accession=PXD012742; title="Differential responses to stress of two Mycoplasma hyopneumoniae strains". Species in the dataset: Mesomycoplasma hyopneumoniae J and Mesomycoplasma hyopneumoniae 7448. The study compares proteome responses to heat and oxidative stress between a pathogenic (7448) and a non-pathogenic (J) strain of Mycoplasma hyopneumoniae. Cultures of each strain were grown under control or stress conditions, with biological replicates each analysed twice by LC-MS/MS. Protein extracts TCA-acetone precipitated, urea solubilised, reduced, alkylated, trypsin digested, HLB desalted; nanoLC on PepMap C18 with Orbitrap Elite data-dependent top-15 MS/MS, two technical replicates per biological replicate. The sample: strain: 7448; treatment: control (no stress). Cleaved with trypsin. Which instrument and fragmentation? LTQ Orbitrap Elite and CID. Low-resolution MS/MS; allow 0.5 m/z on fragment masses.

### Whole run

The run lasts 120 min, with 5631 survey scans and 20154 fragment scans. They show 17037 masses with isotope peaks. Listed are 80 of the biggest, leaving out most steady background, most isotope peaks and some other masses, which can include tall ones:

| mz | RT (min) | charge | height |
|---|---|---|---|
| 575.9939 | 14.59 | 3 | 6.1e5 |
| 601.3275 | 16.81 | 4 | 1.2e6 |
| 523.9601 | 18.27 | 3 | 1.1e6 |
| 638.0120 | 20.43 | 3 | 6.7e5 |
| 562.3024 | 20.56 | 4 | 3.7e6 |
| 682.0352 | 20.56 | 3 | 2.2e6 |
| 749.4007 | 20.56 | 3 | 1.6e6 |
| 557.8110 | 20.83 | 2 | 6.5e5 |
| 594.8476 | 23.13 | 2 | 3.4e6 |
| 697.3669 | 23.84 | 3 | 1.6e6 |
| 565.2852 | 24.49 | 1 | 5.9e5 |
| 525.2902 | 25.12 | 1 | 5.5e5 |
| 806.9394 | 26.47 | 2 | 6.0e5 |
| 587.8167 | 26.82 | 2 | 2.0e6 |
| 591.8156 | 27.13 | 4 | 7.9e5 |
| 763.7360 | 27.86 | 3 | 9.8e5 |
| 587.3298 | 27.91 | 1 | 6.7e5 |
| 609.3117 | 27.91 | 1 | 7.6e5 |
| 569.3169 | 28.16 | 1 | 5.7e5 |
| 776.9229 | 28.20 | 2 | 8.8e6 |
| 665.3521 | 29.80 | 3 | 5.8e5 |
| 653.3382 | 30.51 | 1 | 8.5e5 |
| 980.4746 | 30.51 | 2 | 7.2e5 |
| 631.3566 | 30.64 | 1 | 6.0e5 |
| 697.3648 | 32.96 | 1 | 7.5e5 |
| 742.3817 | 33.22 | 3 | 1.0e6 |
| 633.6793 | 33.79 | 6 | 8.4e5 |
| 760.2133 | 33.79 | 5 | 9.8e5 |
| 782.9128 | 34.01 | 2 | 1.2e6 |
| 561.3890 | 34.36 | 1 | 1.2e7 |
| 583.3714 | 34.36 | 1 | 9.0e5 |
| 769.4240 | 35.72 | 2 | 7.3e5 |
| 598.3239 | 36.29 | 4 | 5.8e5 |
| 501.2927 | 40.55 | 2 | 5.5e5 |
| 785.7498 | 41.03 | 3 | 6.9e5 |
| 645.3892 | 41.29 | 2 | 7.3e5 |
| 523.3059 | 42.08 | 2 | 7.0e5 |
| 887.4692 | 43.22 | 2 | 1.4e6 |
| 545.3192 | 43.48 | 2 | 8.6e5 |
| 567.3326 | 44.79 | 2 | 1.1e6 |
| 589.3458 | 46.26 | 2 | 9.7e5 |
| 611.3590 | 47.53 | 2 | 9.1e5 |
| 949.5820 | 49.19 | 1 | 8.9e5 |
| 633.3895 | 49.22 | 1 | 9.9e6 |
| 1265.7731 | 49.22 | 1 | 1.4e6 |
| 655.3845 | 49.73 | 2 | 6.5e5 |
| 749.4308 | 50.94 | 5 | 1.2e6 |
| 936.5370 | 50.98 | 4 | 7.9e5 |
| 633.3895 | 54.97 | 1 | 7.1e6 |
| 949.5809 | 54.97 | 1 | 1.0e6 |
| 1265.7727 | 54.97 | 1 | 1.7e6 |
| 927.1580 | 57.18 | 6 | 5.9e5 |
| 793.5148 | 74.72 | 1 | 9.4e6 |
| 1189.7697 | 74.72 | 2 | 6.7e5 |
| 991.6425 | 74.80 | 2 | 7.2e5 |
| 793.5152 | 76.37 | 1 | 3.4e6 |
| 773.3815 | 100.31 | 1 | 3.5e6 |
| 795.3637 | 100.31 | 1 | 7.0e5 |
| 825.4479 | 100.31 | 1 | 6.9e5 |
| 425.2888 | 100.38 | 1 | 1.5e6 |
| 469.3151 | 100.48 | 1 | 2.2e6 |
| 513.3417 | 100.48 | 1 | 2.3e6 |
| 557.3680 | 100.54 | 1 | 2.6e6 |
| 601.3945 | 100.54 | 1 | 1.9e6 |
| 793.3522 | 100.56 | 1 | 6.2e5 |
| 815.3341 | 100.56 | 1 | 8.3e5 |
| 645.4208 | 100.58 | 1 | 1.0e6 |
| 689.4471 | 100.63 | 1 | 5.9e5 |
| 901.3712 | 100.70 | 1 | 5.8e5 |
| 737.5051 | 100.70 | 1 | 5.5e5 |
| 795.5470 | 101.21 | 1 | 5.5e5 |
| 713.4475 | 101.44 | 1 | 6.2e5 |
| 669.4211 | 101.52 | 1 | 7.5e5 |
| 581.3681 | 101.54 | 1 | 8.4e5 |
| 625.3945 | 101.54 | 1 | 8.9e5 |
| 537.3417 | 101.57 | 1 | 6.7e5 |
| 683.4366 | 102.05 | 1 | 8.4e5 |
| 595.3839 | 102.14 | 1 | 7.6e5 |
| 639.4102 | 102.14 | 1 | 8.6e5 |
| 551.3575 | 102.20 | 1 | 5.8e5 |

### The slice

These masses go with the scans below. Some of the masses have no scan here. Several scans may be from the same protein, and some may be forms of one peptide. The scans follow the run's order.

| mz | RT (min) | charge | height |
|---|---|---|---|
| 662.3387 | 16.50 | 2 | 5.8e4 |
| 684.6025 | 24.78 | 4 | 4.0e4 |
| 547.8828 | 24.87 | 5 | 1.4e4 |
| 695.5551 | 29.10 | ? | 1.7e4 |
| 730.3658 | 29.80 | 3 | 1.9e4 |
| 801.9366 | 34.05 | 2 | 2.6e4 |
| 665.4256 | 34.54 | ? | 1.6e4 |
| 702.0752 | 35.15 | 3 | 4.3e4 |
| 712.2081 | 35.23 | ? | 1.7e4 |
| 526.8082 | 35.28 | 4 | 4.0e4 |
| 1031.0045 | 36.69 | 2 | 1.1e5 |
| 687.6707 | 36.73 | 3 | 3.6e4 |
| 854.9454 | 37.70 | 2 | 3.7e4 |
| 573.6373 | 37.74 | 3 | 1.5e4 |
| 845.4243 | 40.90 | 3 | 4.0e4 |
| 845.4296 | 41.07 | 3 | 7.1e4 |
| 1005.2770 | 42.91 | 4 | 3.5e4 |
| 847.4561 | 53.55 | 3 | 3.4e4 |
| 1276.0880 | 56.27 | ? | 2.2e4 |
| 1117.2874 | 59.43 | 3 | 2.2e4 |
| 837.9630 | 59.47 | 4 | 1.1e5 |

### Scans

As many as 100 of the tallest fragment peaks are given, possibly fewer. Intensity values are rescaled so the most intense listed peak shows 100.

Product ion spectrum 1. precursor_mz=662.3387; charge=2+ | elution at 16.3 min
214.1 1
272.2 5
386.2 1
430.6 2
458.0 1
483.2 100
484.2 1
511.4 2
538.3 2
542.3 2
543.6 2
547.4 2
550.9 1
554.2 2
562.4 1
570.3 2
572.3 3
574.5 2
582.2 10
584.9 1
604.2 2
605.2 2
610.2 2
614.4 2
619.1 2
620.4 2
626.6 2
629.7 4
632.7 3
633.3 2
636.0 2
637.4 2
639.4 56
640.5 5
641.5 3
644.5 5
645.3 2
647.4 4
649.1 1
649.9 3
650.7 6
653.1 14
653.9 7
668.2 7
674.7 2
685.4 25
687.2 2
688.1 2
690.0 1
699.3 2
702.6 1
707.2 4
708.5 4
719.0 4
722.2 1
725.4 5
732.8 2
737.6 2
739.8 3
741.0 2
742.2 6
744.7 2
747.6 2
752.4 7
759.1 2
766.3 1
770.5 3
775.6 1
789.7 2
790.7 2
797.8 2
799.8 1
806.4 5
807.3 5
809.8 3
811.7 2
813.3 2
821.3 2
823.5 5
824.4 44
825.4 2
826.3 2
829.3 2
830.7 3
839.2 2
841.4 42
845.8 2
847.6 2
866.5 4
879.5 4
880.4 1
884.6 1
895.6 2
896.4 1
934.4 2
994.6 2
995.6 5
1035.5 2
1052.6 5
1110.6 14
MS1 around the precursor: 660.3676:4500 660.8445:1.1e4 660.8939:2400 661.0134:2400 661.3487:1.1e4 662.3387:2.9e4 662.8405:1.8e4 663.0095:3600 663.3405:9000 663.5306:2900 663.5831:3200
Interpretation: NVDENIGVPNPR (99%)
Interpreted peaks:
483.2  y4
639.4  y6
824.4  b8-17
841.4  b8
685.4  b6
1110.6  y10
653.1  precursor-18(2+)
582.2  y5
668.2  b6-17
752.4  y7
742.2  b7
1052.6  b10
640.5  y6 isotope
995.6  y9
823.5  b8-18
272.2  y2
725.4  b7-17
866.5  y8
572.3  b5
1035.5  b10-17
825.4  b8-17 isotope
484.2  y4 isotope

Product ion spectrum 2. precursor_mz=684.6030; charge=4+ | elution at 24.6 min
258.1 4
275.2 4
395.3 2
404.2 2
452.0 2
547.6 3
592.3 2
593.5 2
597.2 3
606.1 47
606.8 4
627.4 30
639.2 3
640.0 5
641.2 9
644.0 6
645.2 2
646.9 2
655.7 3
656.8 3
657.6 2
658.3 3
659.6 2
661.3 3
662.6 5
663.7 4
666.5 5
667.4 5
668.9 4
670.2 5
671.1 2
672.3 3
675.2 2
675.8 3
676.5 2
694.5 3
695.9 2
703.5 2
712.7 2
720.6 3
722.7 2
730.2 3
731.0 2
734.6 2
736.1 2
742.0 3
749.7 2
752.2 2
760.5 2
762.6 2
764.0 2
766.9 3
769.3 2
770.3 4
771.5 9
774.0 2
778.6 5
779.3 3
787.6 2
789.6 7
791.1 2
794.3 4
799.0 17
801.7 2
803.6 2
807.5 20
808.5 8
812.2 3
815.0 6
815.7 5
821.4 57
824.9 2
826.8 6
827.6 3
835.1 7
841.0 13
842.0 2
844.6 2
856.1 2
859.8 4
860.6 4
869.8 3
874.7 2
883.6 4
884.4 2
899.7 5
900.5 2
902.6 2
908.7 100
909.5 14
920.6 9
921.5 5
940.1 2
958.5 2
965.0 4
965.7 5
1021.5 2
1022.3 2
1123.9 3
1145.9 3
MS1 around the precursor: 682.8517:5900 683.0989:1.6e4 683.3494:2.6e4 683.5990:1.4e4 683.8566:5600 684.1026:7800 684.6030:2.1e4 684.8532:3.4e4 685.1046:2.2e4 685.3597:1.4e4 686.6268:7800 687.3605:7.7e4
Interpretation: SKTETFIIPYFQKETTSESKDQK (99%)
Interpreted peaks:
908.7  y15(2+)
821.4  y7
606.1  y15(3+)
807.5  b7
841.0  y21(3+)
920.6  b8
641.2  y11(2+)
808.5  b7 isotope
921.5  b8 isotope
275.2  y2
694.5  b6

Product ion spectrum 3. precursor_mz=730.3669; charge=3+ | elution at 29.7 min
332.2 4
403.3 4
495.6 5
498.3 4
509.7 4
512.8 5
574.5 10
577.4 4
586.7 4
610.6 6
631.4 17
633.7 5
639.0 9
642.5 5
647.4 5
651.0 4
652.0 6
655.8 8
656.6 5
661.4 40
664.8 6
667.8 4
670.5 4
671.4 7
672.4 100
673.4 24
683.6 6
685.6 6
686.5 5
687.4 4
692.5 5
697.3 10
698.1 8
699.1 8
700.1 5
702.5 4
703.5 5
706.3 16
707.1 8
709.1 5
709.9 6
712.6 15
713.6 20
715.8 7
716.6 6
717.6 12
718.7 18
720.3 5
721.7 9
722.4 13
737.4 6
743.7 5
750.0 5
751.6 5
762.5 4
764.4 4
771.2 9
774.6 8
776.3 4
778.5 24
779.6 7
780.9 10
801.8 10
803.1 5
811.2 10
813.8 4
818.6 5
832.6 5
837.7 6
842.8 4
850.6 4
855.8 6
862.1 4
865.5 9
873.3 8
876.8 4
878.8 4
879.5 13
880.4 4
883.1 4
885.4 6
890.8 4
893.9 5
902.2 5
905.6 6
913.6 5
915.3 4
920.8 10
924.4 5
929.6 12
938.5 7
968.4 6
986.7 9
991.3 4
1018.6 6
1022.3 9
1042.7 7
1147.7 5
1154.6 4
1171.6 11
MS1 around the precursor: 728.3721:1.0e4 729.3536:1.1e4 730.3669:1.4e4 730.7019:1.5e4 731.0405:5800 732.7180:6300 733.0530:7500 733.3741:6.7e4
Interpretation: KYISNNQGIEYTFDIANAK (99%)
Interpreted peaks:
778.5  y7
631.4  y6
706.3  b12(2+)
879.5  y8
929.6  b16(2+)
1171.6  y10
574.5  b10(2+)
697.3  b12-18(2+)
1022.3  b18(2+) or y18-18(2+)
986.7  b17(2+)
771.2  b13-18(2+)
655.8  b11(2+)
1042.7  y9
779.6  y7 isotope
1018.6  b9
905.6  b8
1147.7  b10
403.3  y4
332.2  y3
880.4  y8 isotope

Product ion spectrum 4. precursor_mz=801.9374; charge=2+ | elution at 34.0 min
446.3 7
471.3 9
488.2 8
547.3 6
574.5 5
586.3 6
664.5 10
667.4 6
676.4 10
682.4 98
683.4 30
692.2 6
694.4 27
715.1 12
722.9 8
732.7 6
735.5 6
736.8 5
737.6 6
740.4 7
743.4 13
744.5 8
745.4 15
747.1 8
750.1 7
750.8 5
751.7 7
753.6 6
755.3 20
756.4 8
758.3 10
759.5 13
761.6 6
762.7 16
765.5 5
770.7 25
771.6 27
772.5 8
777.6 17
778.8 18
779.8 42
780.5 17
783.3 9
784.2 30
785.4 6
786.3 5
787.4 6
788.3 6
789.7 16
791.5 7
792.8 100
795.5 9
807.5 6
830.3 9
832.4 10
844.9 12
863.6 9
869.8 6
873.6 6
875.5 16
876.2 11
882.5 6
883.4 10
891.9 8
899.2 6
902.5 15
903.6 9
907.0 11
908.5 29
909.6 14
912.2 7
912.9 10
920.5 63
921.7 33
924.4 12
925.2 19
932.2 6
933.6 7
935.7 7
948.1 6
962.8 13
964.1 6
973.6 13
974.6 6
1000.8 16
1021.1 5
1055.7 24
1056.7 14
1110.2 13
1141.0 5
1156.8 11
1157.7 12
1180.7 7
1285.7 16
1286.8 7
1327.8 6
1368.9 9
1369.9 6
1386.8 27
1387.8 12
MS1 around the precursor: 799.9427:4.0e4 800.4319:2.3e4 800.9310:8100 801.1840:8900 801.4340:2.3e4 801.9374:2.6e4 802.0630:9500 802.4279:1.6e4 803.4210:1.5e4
Interpretation: SKTETFIIPYFQK at M+1 (99%)
Interpreted peaks:
792.8  precursor-18(2+)
682.4  y5
920.5  b8
921.7  b8 isotope
683.4  y5 isotope
908.5  y7
1386.8  y11
694.4  b6
1055.7  y8
1285.7  y10
902.5  b8-18
909.6  y7 isotope
1056.7  y8 isotope
1387.8  y11 isotope
1156.8  y9
758.3  y12(2+)
676.4  b6-18
795.5  y6
903.6  b8-18 isotope
1286.8  y10 isotope
1180.7  b10
446.3  b4
547.3  b5
1327.8  b11
807.5  b7

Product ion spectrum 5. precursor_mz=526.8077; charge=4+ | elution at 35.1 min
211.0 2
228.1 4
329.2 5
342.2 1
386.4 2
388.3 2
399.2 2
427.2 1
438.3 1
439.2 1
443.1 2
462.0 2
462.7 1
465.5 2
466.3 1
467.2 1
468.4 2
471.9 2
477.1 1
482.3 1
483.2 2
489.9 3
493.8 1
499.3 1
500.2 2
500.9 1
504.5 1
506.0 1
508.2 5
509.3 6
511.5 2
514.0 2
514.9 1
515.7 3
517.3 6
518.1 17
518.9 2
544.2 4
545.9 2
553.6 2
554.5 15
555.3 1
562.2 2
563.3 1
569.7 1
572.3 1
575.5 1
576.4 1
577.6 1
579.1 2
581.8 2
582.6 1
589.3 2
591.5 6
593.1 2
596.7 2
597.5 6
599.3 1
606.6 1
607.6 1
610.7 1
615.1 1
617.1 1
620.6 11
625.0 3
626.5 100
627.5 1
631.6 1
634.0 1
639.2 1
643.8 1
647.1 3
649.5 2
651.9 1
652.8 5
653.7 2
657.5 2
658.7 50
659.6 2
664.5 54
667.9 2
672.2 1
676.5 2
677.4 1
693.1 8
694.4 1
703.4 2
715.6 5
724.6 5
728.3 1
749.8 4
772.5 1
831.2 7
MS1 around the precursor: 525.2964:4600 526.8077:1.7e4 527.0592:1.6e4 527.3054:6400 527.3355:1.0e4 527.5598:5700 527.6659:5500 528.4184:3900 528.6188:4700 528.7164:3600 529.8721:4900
Interpretation: INSEYLSNKIGIDLGVLKK (99%)
Interpreted peaks:
626.5  y17(3+)
664.5  y18(3+)
554.5  y15(3+)
620.6  y17-18(3+)
693.1  y13(2+)
831.2  y15(2+)
724.6  b13(2+)
228.1  b2
471.9  y9(2+)
388.3  y3
589.3  b5-18
649.5  y12(2+)

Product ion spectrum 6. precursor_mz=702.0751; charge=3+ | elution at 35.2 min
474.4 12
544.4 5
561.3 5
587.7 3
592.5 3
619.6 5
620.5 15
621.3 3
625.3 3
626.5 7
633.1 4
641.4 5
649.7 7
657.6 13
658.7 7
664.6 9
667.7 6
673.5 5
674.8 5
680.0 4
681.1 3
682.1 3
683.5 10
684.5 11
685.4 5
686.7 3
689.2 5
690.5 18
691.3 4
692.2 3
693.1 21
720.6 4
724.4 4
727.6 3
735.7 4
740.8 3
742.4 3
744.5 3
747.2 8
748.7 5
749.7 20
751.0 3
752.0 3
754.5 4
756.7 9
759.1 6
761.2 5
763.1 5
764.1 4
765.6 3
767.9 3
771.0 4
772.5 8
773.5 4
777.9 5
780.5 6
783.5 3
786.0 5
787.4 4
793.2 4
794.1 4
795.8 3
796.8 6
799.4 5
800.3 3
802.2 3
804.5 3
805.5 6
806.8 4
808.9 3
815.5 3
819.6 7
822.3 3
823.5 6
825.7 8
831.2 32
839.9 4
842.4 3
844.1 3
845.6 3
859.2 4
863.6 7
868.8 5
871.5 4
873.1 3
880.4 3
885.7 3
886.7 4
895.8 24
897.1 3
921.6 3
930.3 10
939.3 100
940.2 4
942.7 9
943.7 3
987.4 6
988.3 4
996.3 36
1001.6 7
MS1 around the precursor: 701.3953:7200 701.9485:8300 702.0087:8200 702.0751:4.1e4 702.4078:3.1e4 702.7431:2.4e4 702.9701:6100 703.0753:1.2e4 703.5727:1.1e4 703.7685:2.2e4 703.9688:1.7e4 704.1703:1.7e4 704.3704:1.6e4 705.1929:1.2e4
Same neutral mass as scan 5, in a different charge state and at about the same time. Recurring here: scan 5's y13(2+), y15(2+) and y18(3+).
Interpretation: INSEYLSNKIGIDLGVLKK (99%)
Interpreted peaks:
939.3  y17(2+)
996.3  y18(2+)
831.2  y15(2+)
895.8  y16(2+)
693.1  y13(2+)
749.7  y14(2+)
657.6  y6
930.3  y17-18(2+)
942.7  y9
664.6  y18(3+)
658.7  y6 isotope
544.4  y5
921.6  b8
885.7  y8
943.7  y9 isotope

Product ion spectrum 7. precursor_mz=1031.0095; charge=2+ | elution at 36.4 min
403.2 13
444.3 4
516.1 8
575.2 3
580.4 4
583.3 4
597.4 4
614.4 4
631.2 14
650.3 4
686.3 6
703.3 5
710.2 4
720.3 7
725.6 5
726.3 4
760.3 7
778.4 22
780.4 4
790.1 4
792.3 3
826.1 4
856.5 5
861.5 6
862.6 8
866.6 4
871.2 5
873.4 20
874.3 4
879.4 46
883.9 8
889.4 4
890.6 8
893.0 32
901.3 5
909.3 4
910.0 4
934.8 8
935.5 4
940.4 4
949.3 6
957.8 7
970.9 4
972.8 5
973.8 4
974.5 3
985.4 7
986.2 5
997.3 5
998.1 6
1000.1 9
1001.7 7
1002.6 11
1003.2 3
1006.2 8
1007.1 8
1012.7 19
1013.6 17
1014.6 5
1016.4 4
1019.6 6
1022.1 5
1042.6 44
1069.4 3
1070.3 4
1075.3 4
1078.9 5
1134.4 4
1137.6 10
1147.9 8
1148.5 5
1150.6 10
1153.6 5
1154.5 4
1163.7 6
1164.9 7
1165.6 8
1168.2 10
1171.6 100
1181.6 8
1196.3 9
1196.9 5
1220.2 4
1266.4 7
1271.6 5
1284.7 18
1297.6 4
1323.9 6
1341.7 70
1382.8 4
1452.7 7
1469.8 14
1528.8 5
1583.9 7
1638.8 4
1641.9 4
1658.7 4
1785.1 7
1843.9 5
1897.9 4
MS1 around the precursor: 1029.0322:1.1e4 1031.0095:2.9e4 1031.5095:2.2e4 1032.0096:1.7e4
Relative to scan 3, the neutral mass is about 128.07 Da lighter. Shared peaks include that scan's y4, y6, y7, y8, y9 and y10. Moved by the same mass: scan 3's b9 to 890.6 (b8 here), b10 to 1019.6 (b9 here).
Interpretation: YISNNQGIEYTFDIANAK (99%)
Interpreted peaks:
1171.6  y10
1341.7  y12
879.4  y8
1042.6  y9
893.0  y16(2+)
778.4  y7
873.4  b8-17
1284.7  y11
1469.8  y13
631.2  y6
403.2  y4
1002.6  b9-17
883.9  y16-18(2+)
516.1  y5
1165.6  b10-17
890.6  b8
720.3  b6
1452.7  y13-17
1583.9  y14
861.5  y8-18
1019.6  b9
1843.9  b16
1153.6  y10-18
703.3  b6-17
1528.8  b13-17
1658.7  b14
874.3  b8-17 isotope
1641.9  b14-17
614.4  y6-17
575.2  b5-17

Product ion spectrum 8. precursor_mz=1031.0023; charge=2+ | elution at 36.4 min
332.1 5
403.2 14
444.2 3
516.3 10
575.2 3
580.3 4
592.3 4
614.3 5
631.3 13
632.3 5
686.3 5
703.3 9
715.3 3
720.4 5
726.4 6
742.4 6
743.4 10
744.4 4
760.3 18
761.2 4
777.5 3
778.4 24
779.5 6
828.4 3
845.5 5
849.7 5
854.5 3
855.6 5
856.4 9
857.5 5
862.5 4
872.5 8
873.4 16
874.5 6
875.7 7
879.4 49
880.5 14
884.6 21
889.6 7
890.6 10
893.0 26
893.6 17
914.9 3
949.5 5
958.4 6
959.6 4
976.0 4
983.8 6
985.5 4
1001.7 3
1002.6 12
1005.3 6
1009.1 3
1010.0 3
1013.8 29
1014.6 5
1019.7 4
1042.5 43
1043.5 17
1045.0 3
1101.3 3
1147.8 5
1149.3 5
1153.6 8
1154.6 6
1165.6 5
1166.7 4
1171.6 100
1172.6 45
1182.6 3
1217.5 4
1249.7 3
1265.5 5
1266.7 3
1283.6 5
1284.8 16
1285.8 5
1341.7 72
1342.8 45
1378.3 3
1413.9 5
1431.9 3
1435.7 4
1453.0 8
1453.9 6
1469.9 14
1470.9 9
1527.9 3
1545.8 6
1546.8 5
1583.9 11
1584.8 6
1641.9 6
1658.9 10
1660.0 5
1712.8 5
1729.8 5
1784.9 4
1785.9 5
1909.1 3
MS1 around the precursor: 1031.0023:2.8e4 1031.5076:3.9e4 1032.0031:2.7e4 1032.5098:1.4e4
Same precursor as scan 7 and at about the same time. Shared peaks include that scan's y8, y9, y10, y11, y12, y13, y14 and y16(2+).
Interpretation: YISNNQGIEYTFDIANAK (99%)
Interpreted peaks:
1171.6  y10
1341.7  y12
879.4  y8
1342.8  y12 isotope
1172.6  y10 isotope
1042.5  y9
893.0  y16(2+)
778.4  y7
760.3  b7-17
1043.5  y9 isotope
873.4  b8-17
1284.8  y11
880.5  y8 isotope
403.2  y4
1469.9  y13
631.3  y6
1002.6  b9-17
1583.9  y14
516.3  y5
1658.9  b14
890.6  b8
703.3  b6-17
1470.9  y13 isotope
872.5  b8-18
1153.6  y10-18
1545.8  b13
1584.8  y14 isotope
874.5  b8-17 isotope
779.5  y7 isotope
1641.9  b14-17
720.4  b6
1712.8  b15-17
332.1  y3
1660.0  b14 isotope
1285.8  y11 isotope
1283.6  b11
614.3  y6-17
1165.6  b10-17
1729.8  b15
1785.9  y16 isotope
1265.5  b11-18
1546.8  b13 isotope
632.3  y6 isotope
761.2  b7-17 isotope
592.3  b5
1166.7  b10-17 isotope
1019.7  b9
1784.9  y16
777.5  b7
575.2  b5-17
1182.6  b10

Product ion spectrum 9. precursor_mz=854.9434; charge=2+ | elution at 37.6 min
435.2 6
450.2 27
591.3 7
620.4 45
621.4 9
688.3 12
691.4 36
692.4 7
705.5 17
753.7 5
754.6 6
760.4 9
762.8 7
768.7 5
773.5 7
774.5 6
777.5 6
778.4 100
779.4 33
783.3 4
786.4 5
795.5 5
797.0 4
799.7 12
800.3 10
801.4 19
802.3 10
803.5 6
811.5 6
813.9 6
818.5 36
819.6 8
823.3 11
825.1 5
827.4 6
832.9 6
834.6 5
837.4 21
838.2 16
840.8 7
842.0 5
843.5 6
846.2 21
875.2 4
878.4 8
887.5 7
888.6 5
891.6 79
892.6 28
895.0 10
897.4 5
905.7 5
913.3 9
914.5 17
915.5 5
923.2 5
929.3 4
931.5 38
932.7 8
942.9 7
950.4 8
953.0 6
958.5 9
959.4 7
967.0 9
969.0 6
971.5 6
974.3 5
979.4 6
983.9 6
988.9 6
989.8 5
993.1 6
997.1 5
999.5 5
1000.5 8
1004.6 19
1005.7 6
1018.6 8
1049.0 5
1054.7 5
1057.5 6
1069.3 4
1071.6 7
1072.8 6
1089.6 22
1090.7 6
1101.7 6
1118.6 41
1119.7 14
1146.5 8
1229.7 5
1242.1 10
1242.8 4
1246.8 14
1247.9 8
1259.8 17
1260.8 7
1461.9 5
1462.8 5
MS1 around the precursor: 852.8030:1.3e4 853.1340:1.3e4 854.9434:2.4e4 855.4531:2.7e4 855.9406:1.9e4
Interpretation: LADYQNLLSAGISDTK (99%)
Interpreted peaks:
778.4  y8
891.6  y9
620.4  y6
1118.6  y11
931.5  b8
691.4  y7
818.5  b7
779.4  y8 isotope
892.6  y9 isotope
450.2  y4
1089.6  b10
846.2  precursor-18(2+)
801.4  b7-17
1004.6  y10
1259.8  b12
914.5  b8-17
705.5  b6 or y13(2+)
1119.7  y11 isotope
1246.8  y12
688.3  b6-17
802.3  b7-17 isotope
800.3  b7-18
621.4  y6 isotope
760.4  y8-18
1146.5  b11
1247.9  y12 isotope
1000.5  b9-18
819.6  b7 isotope
1018.6  b9
932.7  b8 isotope
591.3  b5
692.4  y7 isotope
1071.6  b10-18
1260.8  b12 isotope
435.2  a4
1072.8  b10-18 isotope
1090.7  b10 isotope
1101.7  y11-17
1005.7  y10 isotope
1461.9  b14
1229.7  y12-17
915.5  b8-17 isotope
1462.8  b14 isotope

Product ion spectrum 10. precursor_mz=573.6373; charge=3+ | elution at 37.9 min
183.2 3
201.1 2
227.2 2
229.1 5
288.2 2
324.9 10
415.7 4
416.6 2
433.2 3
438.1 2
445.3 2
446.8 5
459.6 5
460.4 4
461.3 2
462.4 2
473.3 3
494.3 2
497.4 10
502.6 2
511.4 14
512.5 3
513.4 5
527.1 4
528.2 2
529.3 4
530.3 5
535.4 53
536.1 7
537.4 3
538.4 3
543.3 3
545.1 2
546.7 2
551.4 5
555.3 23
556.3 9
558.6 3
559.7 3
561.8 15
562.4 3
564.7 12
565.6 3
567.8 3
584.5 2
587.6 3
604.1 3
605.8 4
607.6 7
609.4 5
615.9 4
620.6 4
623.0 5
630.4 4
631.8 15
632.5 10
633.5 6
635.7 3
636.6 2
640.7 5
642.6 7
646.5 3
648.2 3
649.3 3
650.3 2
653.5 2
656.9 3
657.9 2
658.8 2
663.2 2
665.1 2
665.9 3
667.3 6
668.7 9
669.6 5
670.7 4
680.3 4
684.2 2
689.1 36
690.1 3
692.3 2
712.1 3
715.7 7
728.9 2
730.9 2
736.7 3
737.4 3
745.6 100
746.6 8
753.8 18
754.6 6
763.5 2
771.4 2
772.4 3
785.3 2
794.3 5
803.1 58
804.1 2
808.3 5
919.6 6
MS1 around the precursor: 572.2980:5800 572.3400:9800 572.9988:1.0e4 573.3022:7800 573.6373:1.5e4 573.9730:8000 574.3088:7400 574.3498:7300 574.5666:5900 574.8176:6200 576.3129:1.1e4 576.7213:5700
Interpretation: LDLNQIEEDGIFRR at M+1 (99%)
Interpreted peaks:
745.6  y12(2+)
803.1  y13(2+)
689.1  y11(2+)
555.3  b10-18(2+)
631.8  y10(2+)
511.4  y8(2+)
564.7  b10(2+)
497.4  y12(3+)
324.9  y5(2+)
229.1  b2

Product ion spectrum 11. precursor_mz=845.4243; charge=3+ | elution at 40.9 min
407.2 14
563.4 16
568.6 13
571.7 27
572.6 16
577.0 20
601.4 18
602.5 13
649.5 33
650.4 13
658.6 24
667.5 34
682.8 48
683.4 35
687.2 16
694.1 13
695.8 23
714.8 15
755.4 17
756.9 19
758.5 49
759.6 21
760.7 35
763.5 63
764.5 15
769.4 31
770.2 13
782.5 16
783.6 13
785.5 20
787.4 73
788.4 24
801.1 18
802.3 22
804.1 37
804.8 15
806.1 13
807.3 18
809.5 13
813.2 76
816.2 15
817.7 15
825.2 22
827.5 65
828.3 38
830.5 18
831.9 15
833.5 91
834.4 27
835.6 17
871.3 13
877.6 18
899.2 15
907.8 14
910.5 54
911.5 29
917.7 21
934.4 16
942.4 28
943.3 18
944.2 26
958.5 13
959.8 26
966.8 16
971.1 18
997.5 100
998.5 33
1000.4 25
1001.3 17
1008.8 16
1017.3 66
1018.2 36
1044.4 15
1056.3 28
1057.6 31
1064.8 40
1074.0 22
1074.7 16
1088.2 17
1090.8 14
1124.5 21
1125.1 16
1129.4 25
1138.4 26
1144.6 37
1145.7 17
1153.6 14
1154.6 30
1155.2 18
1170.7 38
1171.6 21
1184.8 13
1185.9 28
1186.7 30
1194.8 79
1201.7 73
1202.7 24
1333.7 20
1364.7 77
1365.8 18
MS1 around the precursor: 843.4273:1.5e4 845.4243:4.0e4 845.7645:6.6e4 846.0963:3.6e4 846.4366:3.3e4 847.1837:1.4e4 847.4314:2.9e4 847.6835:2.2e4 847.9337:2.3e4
Interpretation: LIDKSSNNQGIYGFSFNNQFLK (99%)
Interpreted peaks:
997.5  y8
1194.8  b21(2+)
1364.7  y11
813.2  b15(2+)
1201.7  y10
763.5  y6
910.5  y7
758.5  b7
682.8  y11(2+)
1064.8  b19(2+)
1170.7  b11
1144.6  y9
804.1  b15-18(2+)
667.5  b12(2+)
649.5  y5
998.5  y8 isotope
1057.6  b10
769.4  b14(2+)
1154.6  y20(2+)
911.5  y7 isotope
1138.4  b20(2+)
1202.7  y10 isotope
759.6  b7 isotope
1171.6  b11 isotope
1333.7  b12
1365.8  y11 isotope
1145.7  y9 isotope
764.5  y6 isotope
407.2  y3
650.4  y5 isotope

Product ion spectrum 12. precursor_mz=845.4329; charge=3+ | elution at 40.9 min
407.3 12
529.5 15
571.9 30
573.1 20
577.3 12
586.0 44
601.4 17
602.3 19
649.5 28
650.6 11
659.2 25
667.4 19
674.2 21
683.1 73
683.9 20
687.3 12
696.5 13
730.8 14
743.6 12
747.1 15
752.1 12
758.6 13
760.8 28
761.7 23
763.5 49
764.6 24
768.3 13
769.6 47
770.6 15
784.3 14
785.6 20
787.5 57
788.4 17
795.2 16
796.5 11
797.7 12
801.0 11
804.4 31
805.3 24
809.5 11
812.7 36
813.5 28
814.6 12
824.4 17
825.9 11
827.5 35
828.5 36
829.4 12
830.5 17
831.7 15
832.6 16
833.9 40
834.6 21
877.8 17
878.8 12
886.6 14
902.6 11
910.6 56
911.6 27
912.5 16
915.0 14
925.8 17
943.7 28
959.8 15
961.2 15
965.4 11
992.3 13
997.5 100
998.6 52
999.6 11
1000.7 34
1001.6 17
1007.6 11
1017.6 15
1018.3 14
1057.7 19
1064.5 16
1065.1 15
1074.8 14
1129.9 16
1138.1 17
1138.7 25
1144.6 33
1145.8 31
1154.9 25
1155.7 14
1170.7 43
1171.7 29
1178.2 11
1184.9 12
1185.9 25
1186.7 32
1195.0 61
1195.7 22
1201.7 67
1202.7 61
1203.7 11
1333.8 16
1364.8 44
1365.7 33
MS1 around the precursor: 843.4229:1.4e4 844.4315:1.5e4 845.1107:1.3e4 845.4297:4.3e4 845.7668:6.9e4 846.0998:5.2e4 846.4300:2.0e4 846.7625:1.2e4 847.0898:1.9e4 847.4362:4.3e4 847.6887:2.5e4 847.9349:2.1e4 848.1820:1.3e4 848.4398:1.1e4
Same precursor as scan 11 and at about the same time. Recurring here: that scan's y6, y7, y8, y9, y10, y11, y11(2+) and y20(2+).
Interpretation: LIDKSSNNQGIYGFSFNNQFLK (99%)
Interpreted peaks:
997.5  y8
683.1  y11(2+)
1201.7  y10
1195.0  b21(2+)
1202.7  y10 isotope
910.6  y7
998.6  y8 isotope
763.5  y6
769.6  b14(2+)
1364.8  y11
586.0  b11(2+)
1170.7  b11
812.7  b15(2+)
1000.7  b18(2+)
1144.6  y9
1365.7  y11 isotope
1171.7  b11 isotope
943.7  b17(2+)
649.5  y5
911.6  y7 isotope
1154.9  y20(2+)
764.6  y6 isotope
1057.7  b10
667.4  b12(2+)
1138.1  b20(2+)
1333.8  b12
529.5  b10(2+)
886.6  b16(2+)
758.6  b7
407.3  y3
650.6  y5 isotope

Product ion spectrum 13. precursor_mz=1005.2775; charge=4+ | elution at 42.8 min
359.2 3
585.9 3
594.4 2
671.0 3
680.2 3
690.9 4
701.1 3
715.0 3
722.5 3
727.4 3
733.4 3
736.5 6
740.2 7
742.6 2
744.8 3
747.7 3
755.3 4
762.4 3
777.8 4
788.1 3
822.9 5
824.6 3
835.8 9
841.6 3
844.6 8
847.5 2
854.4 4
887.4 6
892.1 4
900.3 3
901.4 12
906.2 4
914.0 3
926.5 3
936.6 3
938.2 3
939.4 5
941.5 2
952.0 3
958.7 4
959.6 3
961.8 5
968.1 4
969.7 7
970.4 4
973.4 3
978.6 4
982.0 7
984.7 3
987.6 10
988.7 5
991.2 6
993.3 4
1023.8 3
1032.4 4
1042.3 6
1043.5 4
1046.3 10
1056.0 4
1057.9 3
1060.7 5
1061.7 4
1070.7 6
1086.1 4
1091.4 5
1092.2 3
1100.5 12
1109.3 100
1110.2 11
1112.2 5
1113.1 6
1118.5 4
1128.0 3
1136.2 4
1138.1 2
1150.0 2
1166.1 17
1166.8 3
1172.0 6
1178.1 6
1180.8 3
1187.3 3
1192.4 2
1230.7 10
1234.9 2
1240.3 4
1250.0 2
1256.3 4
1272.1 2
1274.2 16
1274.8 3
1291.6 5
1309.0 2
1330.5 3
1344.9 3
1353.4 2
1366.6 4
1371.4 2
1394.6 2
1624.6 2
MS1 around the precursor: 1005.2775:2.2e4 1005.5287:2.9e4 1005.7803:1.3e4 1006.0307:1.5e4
Interpretation: ELDLNQKLIYQLSELPGTSTQASSGSSPQAEQ[+0.9840]IKEVK (35%); alternatively ELDLNQKLIYQLSELPGTSTQASSGSSPQ[+0.9840]AEQIKEVK (35%); alternatively ELDLNQKLIYQLSELPGTSTQ[+0.9840]ASSGSSPQAEQIKEVK (10%); alternatively something unlisted (20%)
Interpreted peaks (top candidate):
1109.3  y22(2+)
1166.1  y23(2+)
1274.2  y25(2+)
901.4  b15(2+)
1100.5  y22-18(2+)
1230.7  b10 or y24(2+)
844.6  b14(2+)
982.0  y19(2+)

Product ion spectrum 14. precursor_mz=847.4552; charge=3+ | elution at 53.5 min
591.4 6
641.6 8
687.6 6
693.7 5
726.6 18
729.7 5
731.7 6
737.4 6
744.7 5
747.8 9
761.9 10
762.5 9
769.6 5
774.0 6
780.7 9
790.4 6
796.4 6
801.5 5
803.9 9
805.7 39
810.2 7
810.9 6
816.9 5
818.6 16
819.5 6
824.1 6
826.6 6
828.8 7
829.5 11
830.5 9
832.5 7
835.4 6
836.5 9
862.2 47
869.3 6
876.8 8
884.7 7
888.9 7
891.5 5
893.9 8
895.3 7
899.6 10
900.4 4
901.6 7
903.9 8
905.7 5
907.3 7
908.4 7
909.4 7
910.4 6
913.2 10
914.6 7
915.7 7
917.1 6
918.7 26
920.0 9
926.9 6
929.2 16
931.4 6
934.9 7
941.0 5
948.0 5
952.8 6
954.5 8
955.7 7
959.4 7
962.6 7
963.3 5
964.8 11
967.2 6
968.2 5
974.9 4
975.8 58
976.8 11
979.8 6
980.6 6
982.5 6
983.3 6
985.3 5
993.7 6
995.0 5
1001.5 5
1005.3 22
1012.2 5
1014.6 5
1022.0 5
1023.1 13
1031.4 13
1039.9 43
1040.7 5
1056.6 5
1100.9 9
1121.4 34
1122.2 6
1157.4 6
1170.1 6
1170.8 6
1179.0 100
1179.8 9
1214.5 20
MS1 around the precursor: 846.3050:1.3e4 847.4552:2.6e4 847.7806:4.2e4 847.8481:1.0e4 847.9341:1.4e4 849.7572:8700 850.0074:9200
Interpretation: LADYQNLLSAGISDTKIFSELNK (99%)
Interpreted peaks:
1179.0  y21(2+)
975.8  y18(2+)
862.2  y16(2+)
1039.9  y19(2+)
805.7  y15(2+)
1121.4  y20(2+)
918.7  y17(2+)
1214.5  y22(2+)
726.6  y13(2+)
761.9  y14(2+)
747.8  y20(3+)
931.4  b8
737.4  y6

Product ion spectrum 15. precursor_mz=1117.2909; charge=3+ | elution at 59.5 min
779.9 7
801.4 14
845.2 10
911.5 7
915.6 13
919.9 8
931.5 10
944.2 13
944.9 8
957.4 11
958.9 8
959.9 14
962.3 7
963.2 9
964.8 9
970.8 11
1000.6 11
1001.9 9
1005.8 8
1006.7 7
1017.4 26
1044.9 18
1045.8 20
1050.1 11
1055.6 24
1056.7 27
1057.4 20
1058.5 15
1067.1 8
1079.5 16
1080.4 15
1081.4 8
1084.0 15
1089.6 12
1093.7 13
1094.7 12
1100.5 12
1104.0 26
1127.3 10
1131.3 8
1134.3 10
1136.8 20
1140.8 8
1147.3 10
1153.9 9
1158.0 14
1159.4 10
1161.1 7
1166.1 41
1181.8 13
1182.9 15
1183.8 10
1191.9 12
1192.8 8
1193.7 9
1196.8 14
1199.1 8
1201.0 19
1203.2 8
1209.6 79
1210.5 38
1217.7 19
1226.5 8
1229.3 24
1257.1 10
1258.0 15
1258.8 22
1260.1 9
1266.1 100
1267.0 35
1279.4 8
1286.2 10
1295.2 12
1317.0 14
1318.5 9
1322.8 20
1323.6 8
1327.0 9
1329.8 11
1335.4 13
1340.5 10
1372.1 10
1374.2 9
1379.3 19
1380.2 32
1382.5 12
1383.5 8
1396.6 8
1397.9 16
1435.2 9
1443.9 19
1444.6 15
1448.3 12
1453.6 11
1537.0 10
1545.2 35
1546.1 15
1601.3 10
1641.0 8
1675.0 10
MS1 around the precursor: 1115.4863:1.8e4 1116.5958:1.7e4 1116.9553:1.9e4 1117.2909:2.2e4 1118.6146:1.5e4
Interpretation: LADYQNLLSAGISDTKIFSELN[+0.9840]KIQPLDLK at M+1 (60%); alternatively LADYQNLLSAGISDTKIFSELNKIQ[+0.9840]PLDLK at M+1 (15%); alternatively LADYQNLLSAGISDTKIFSELNKIQPLDLK at M+2 (15%)
Interpreted peaks (top candidate):
1266.1  y23(2+)
1209.6  y22(2+)
1166.1  y21(2+)
1545.2  b28(2+)
1380.2  y25(2+)
1045.8  y18(2+)
1322.8  y24(2+)
1443.9  y26(2+) or b14-18
1084.0  b20(2+)
1089.6  b10
931.5  b8
1140.8  b21(2+)

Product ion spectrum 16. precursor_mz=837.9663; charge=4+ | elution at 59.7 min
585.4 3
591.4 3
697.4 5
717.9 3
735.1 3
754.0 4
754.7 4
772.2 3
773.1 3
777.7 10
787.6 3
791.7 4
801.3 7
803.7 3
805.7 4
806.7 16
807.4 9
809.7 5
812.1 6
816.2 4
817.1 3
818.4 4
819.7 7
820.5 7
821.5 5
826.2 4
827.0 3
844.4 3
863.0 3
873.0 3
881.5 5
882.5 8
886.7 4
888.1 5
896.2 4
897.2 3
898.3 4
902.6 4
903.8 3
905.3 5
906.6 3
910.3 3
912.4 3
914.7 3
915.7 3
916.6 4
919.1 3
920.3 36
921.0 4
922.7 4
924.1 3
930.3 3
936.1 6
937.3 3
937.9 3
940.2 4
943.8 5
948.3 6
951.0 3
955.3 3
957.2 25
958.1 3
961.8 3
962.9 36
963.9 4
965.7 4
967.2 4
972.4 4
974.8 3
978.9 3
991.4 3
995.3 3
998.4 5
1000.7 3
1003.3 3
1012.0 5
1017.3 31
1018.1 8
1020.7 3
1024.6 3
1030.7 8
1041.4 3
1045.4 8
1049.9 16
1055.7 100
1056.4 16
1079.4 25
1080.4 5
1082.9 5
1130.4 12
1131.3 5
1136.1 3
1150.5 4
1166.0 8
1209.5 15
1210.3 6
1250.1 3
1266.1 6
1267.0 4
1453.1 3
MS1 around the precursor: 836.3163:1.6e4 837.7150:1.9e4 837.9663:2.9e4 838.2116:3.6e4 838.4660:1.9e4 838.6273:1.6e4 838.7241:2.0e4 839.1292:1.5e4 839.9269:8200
Interpretation: LADYQNLLSAGISDTKIFSELNKIQPLDLK at M+1 (60%); alternatively LADYQNLLSAGISDTKIFSELN[+0.9840]KIQPLDLK (20%); alternatively LADYQNLLSAGISDTKIFSELNKIQ[+0.9840]PLDLK (15%)
Interpreted peaks (top candidate):
1055.7  y28(3+)
920.3  y25(3+)
962.9  y26(3+)
1017.3  y27(3+)
1079.4  y29(3+)
806.7  y22(3+)
1209.5  y22(2+)
1130.4  y20(2+)
777.7  y21(3+)
1166.0  y21(2+)
818.4  b7
585.4  y5

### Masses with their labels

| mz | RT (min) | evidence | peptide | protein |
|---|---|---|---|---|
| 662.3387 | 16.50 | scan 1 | NVDENIGVPNPR | Adhesin like-protein P146 (Q4A764) |
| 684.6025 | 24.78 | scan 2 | SKTETFIIPYFQKETTSESKDQK | Adhesin like-protein P146 (Q4A764) |
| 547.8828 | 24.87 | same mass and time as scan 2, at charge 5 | SKTETFIIPYFQKETTSESKDQK | Adhesin like-protein P146 (Q4A764) |
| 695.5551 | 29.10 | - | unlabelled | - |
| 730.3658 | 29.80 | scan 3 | KYISNNQGIEYTFDIANAK | Adhesin like-protein P146 (Q4A764) |
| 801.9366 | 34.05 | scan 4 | SKTETFIIPYFQK at M+1 | Adhesin like-protein P146 (Q4A764) |
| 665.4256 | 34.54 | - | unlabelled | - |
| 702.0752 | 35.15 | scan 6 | INSEYLSNKIGIDLGVLKK | Adhesin like-protein P146 (Q4A764) |
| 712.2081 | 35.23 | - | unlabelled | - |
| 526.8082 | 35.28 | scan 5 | INSEYLSNKIGIDLGVLKK | Adhesin like-protein P146 (Q4A764) |
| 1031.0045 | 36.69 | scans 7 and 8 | YISNNQGIEYTFDIANAK | Adhesin like-protein P146 (Q4A764) |
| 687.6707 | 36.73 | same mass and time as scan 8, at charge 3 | YISNNQGIEYTFDIANAK | Adhesin like-protein P146 (Q4A764) |
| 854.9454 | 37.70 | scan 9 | LADYQNLLSAGISDTK | Adhesin like-protein P146 (Q4A764) |
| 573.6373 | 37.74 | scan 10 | LDLNQIEEDGIFRR at M+1 | Adhesin like-protein P146 (Q4A764) |
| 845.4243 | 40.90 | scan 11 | LIDKSSNNQGIYGFSFNNQFLK | Adhesin like-protein P146 (Q4A764) |
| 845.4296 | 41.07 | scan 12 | LIDKSSNNQGIYGFSFNNQFLK | Adhesin like-protein P146 (Q4A764) |
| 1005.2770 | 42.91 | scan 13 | ELDLNQKLIYQLSELPGTSTQASSGSSPQAEQ[+0.9840]IKEVK (only a guess) | Adhesin like-protein P146 (Q4A764), if the peptide is right |
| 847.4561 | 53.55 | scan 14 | LADYQNLLSAGISDTKIFSELNK | Adhesin like-protein P146 (Q4A764) |
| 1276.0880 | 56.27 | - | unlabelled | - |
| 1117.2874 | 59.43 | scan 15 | LADYQNLLSAGISDTKIFSELN[+0.9840]KIQPLDLK at M+1 (uncertain) | Adhesin like-protein P146 (Q4A764) |
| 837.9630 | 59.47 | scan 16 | LADYQNLLSAGISDTKIFSELNKIQPLDLK at M+1 (uncertain) | Adhesin like-protein P146 (Q4A764) |

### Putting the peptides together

- Scans 1, 2, 3, 4, 5, 6, 7, 8, 9, 10, 11, 12, 14, 15 and 16: 11 peptides of Adhesin like-protein P146 (MHP7448_0663, Q4A764). These scans cover residues 496-532, 567-589, 711-722, 827-840, 846-867 and 887-916 of its 1326 residues. Scan 13 may belong here too.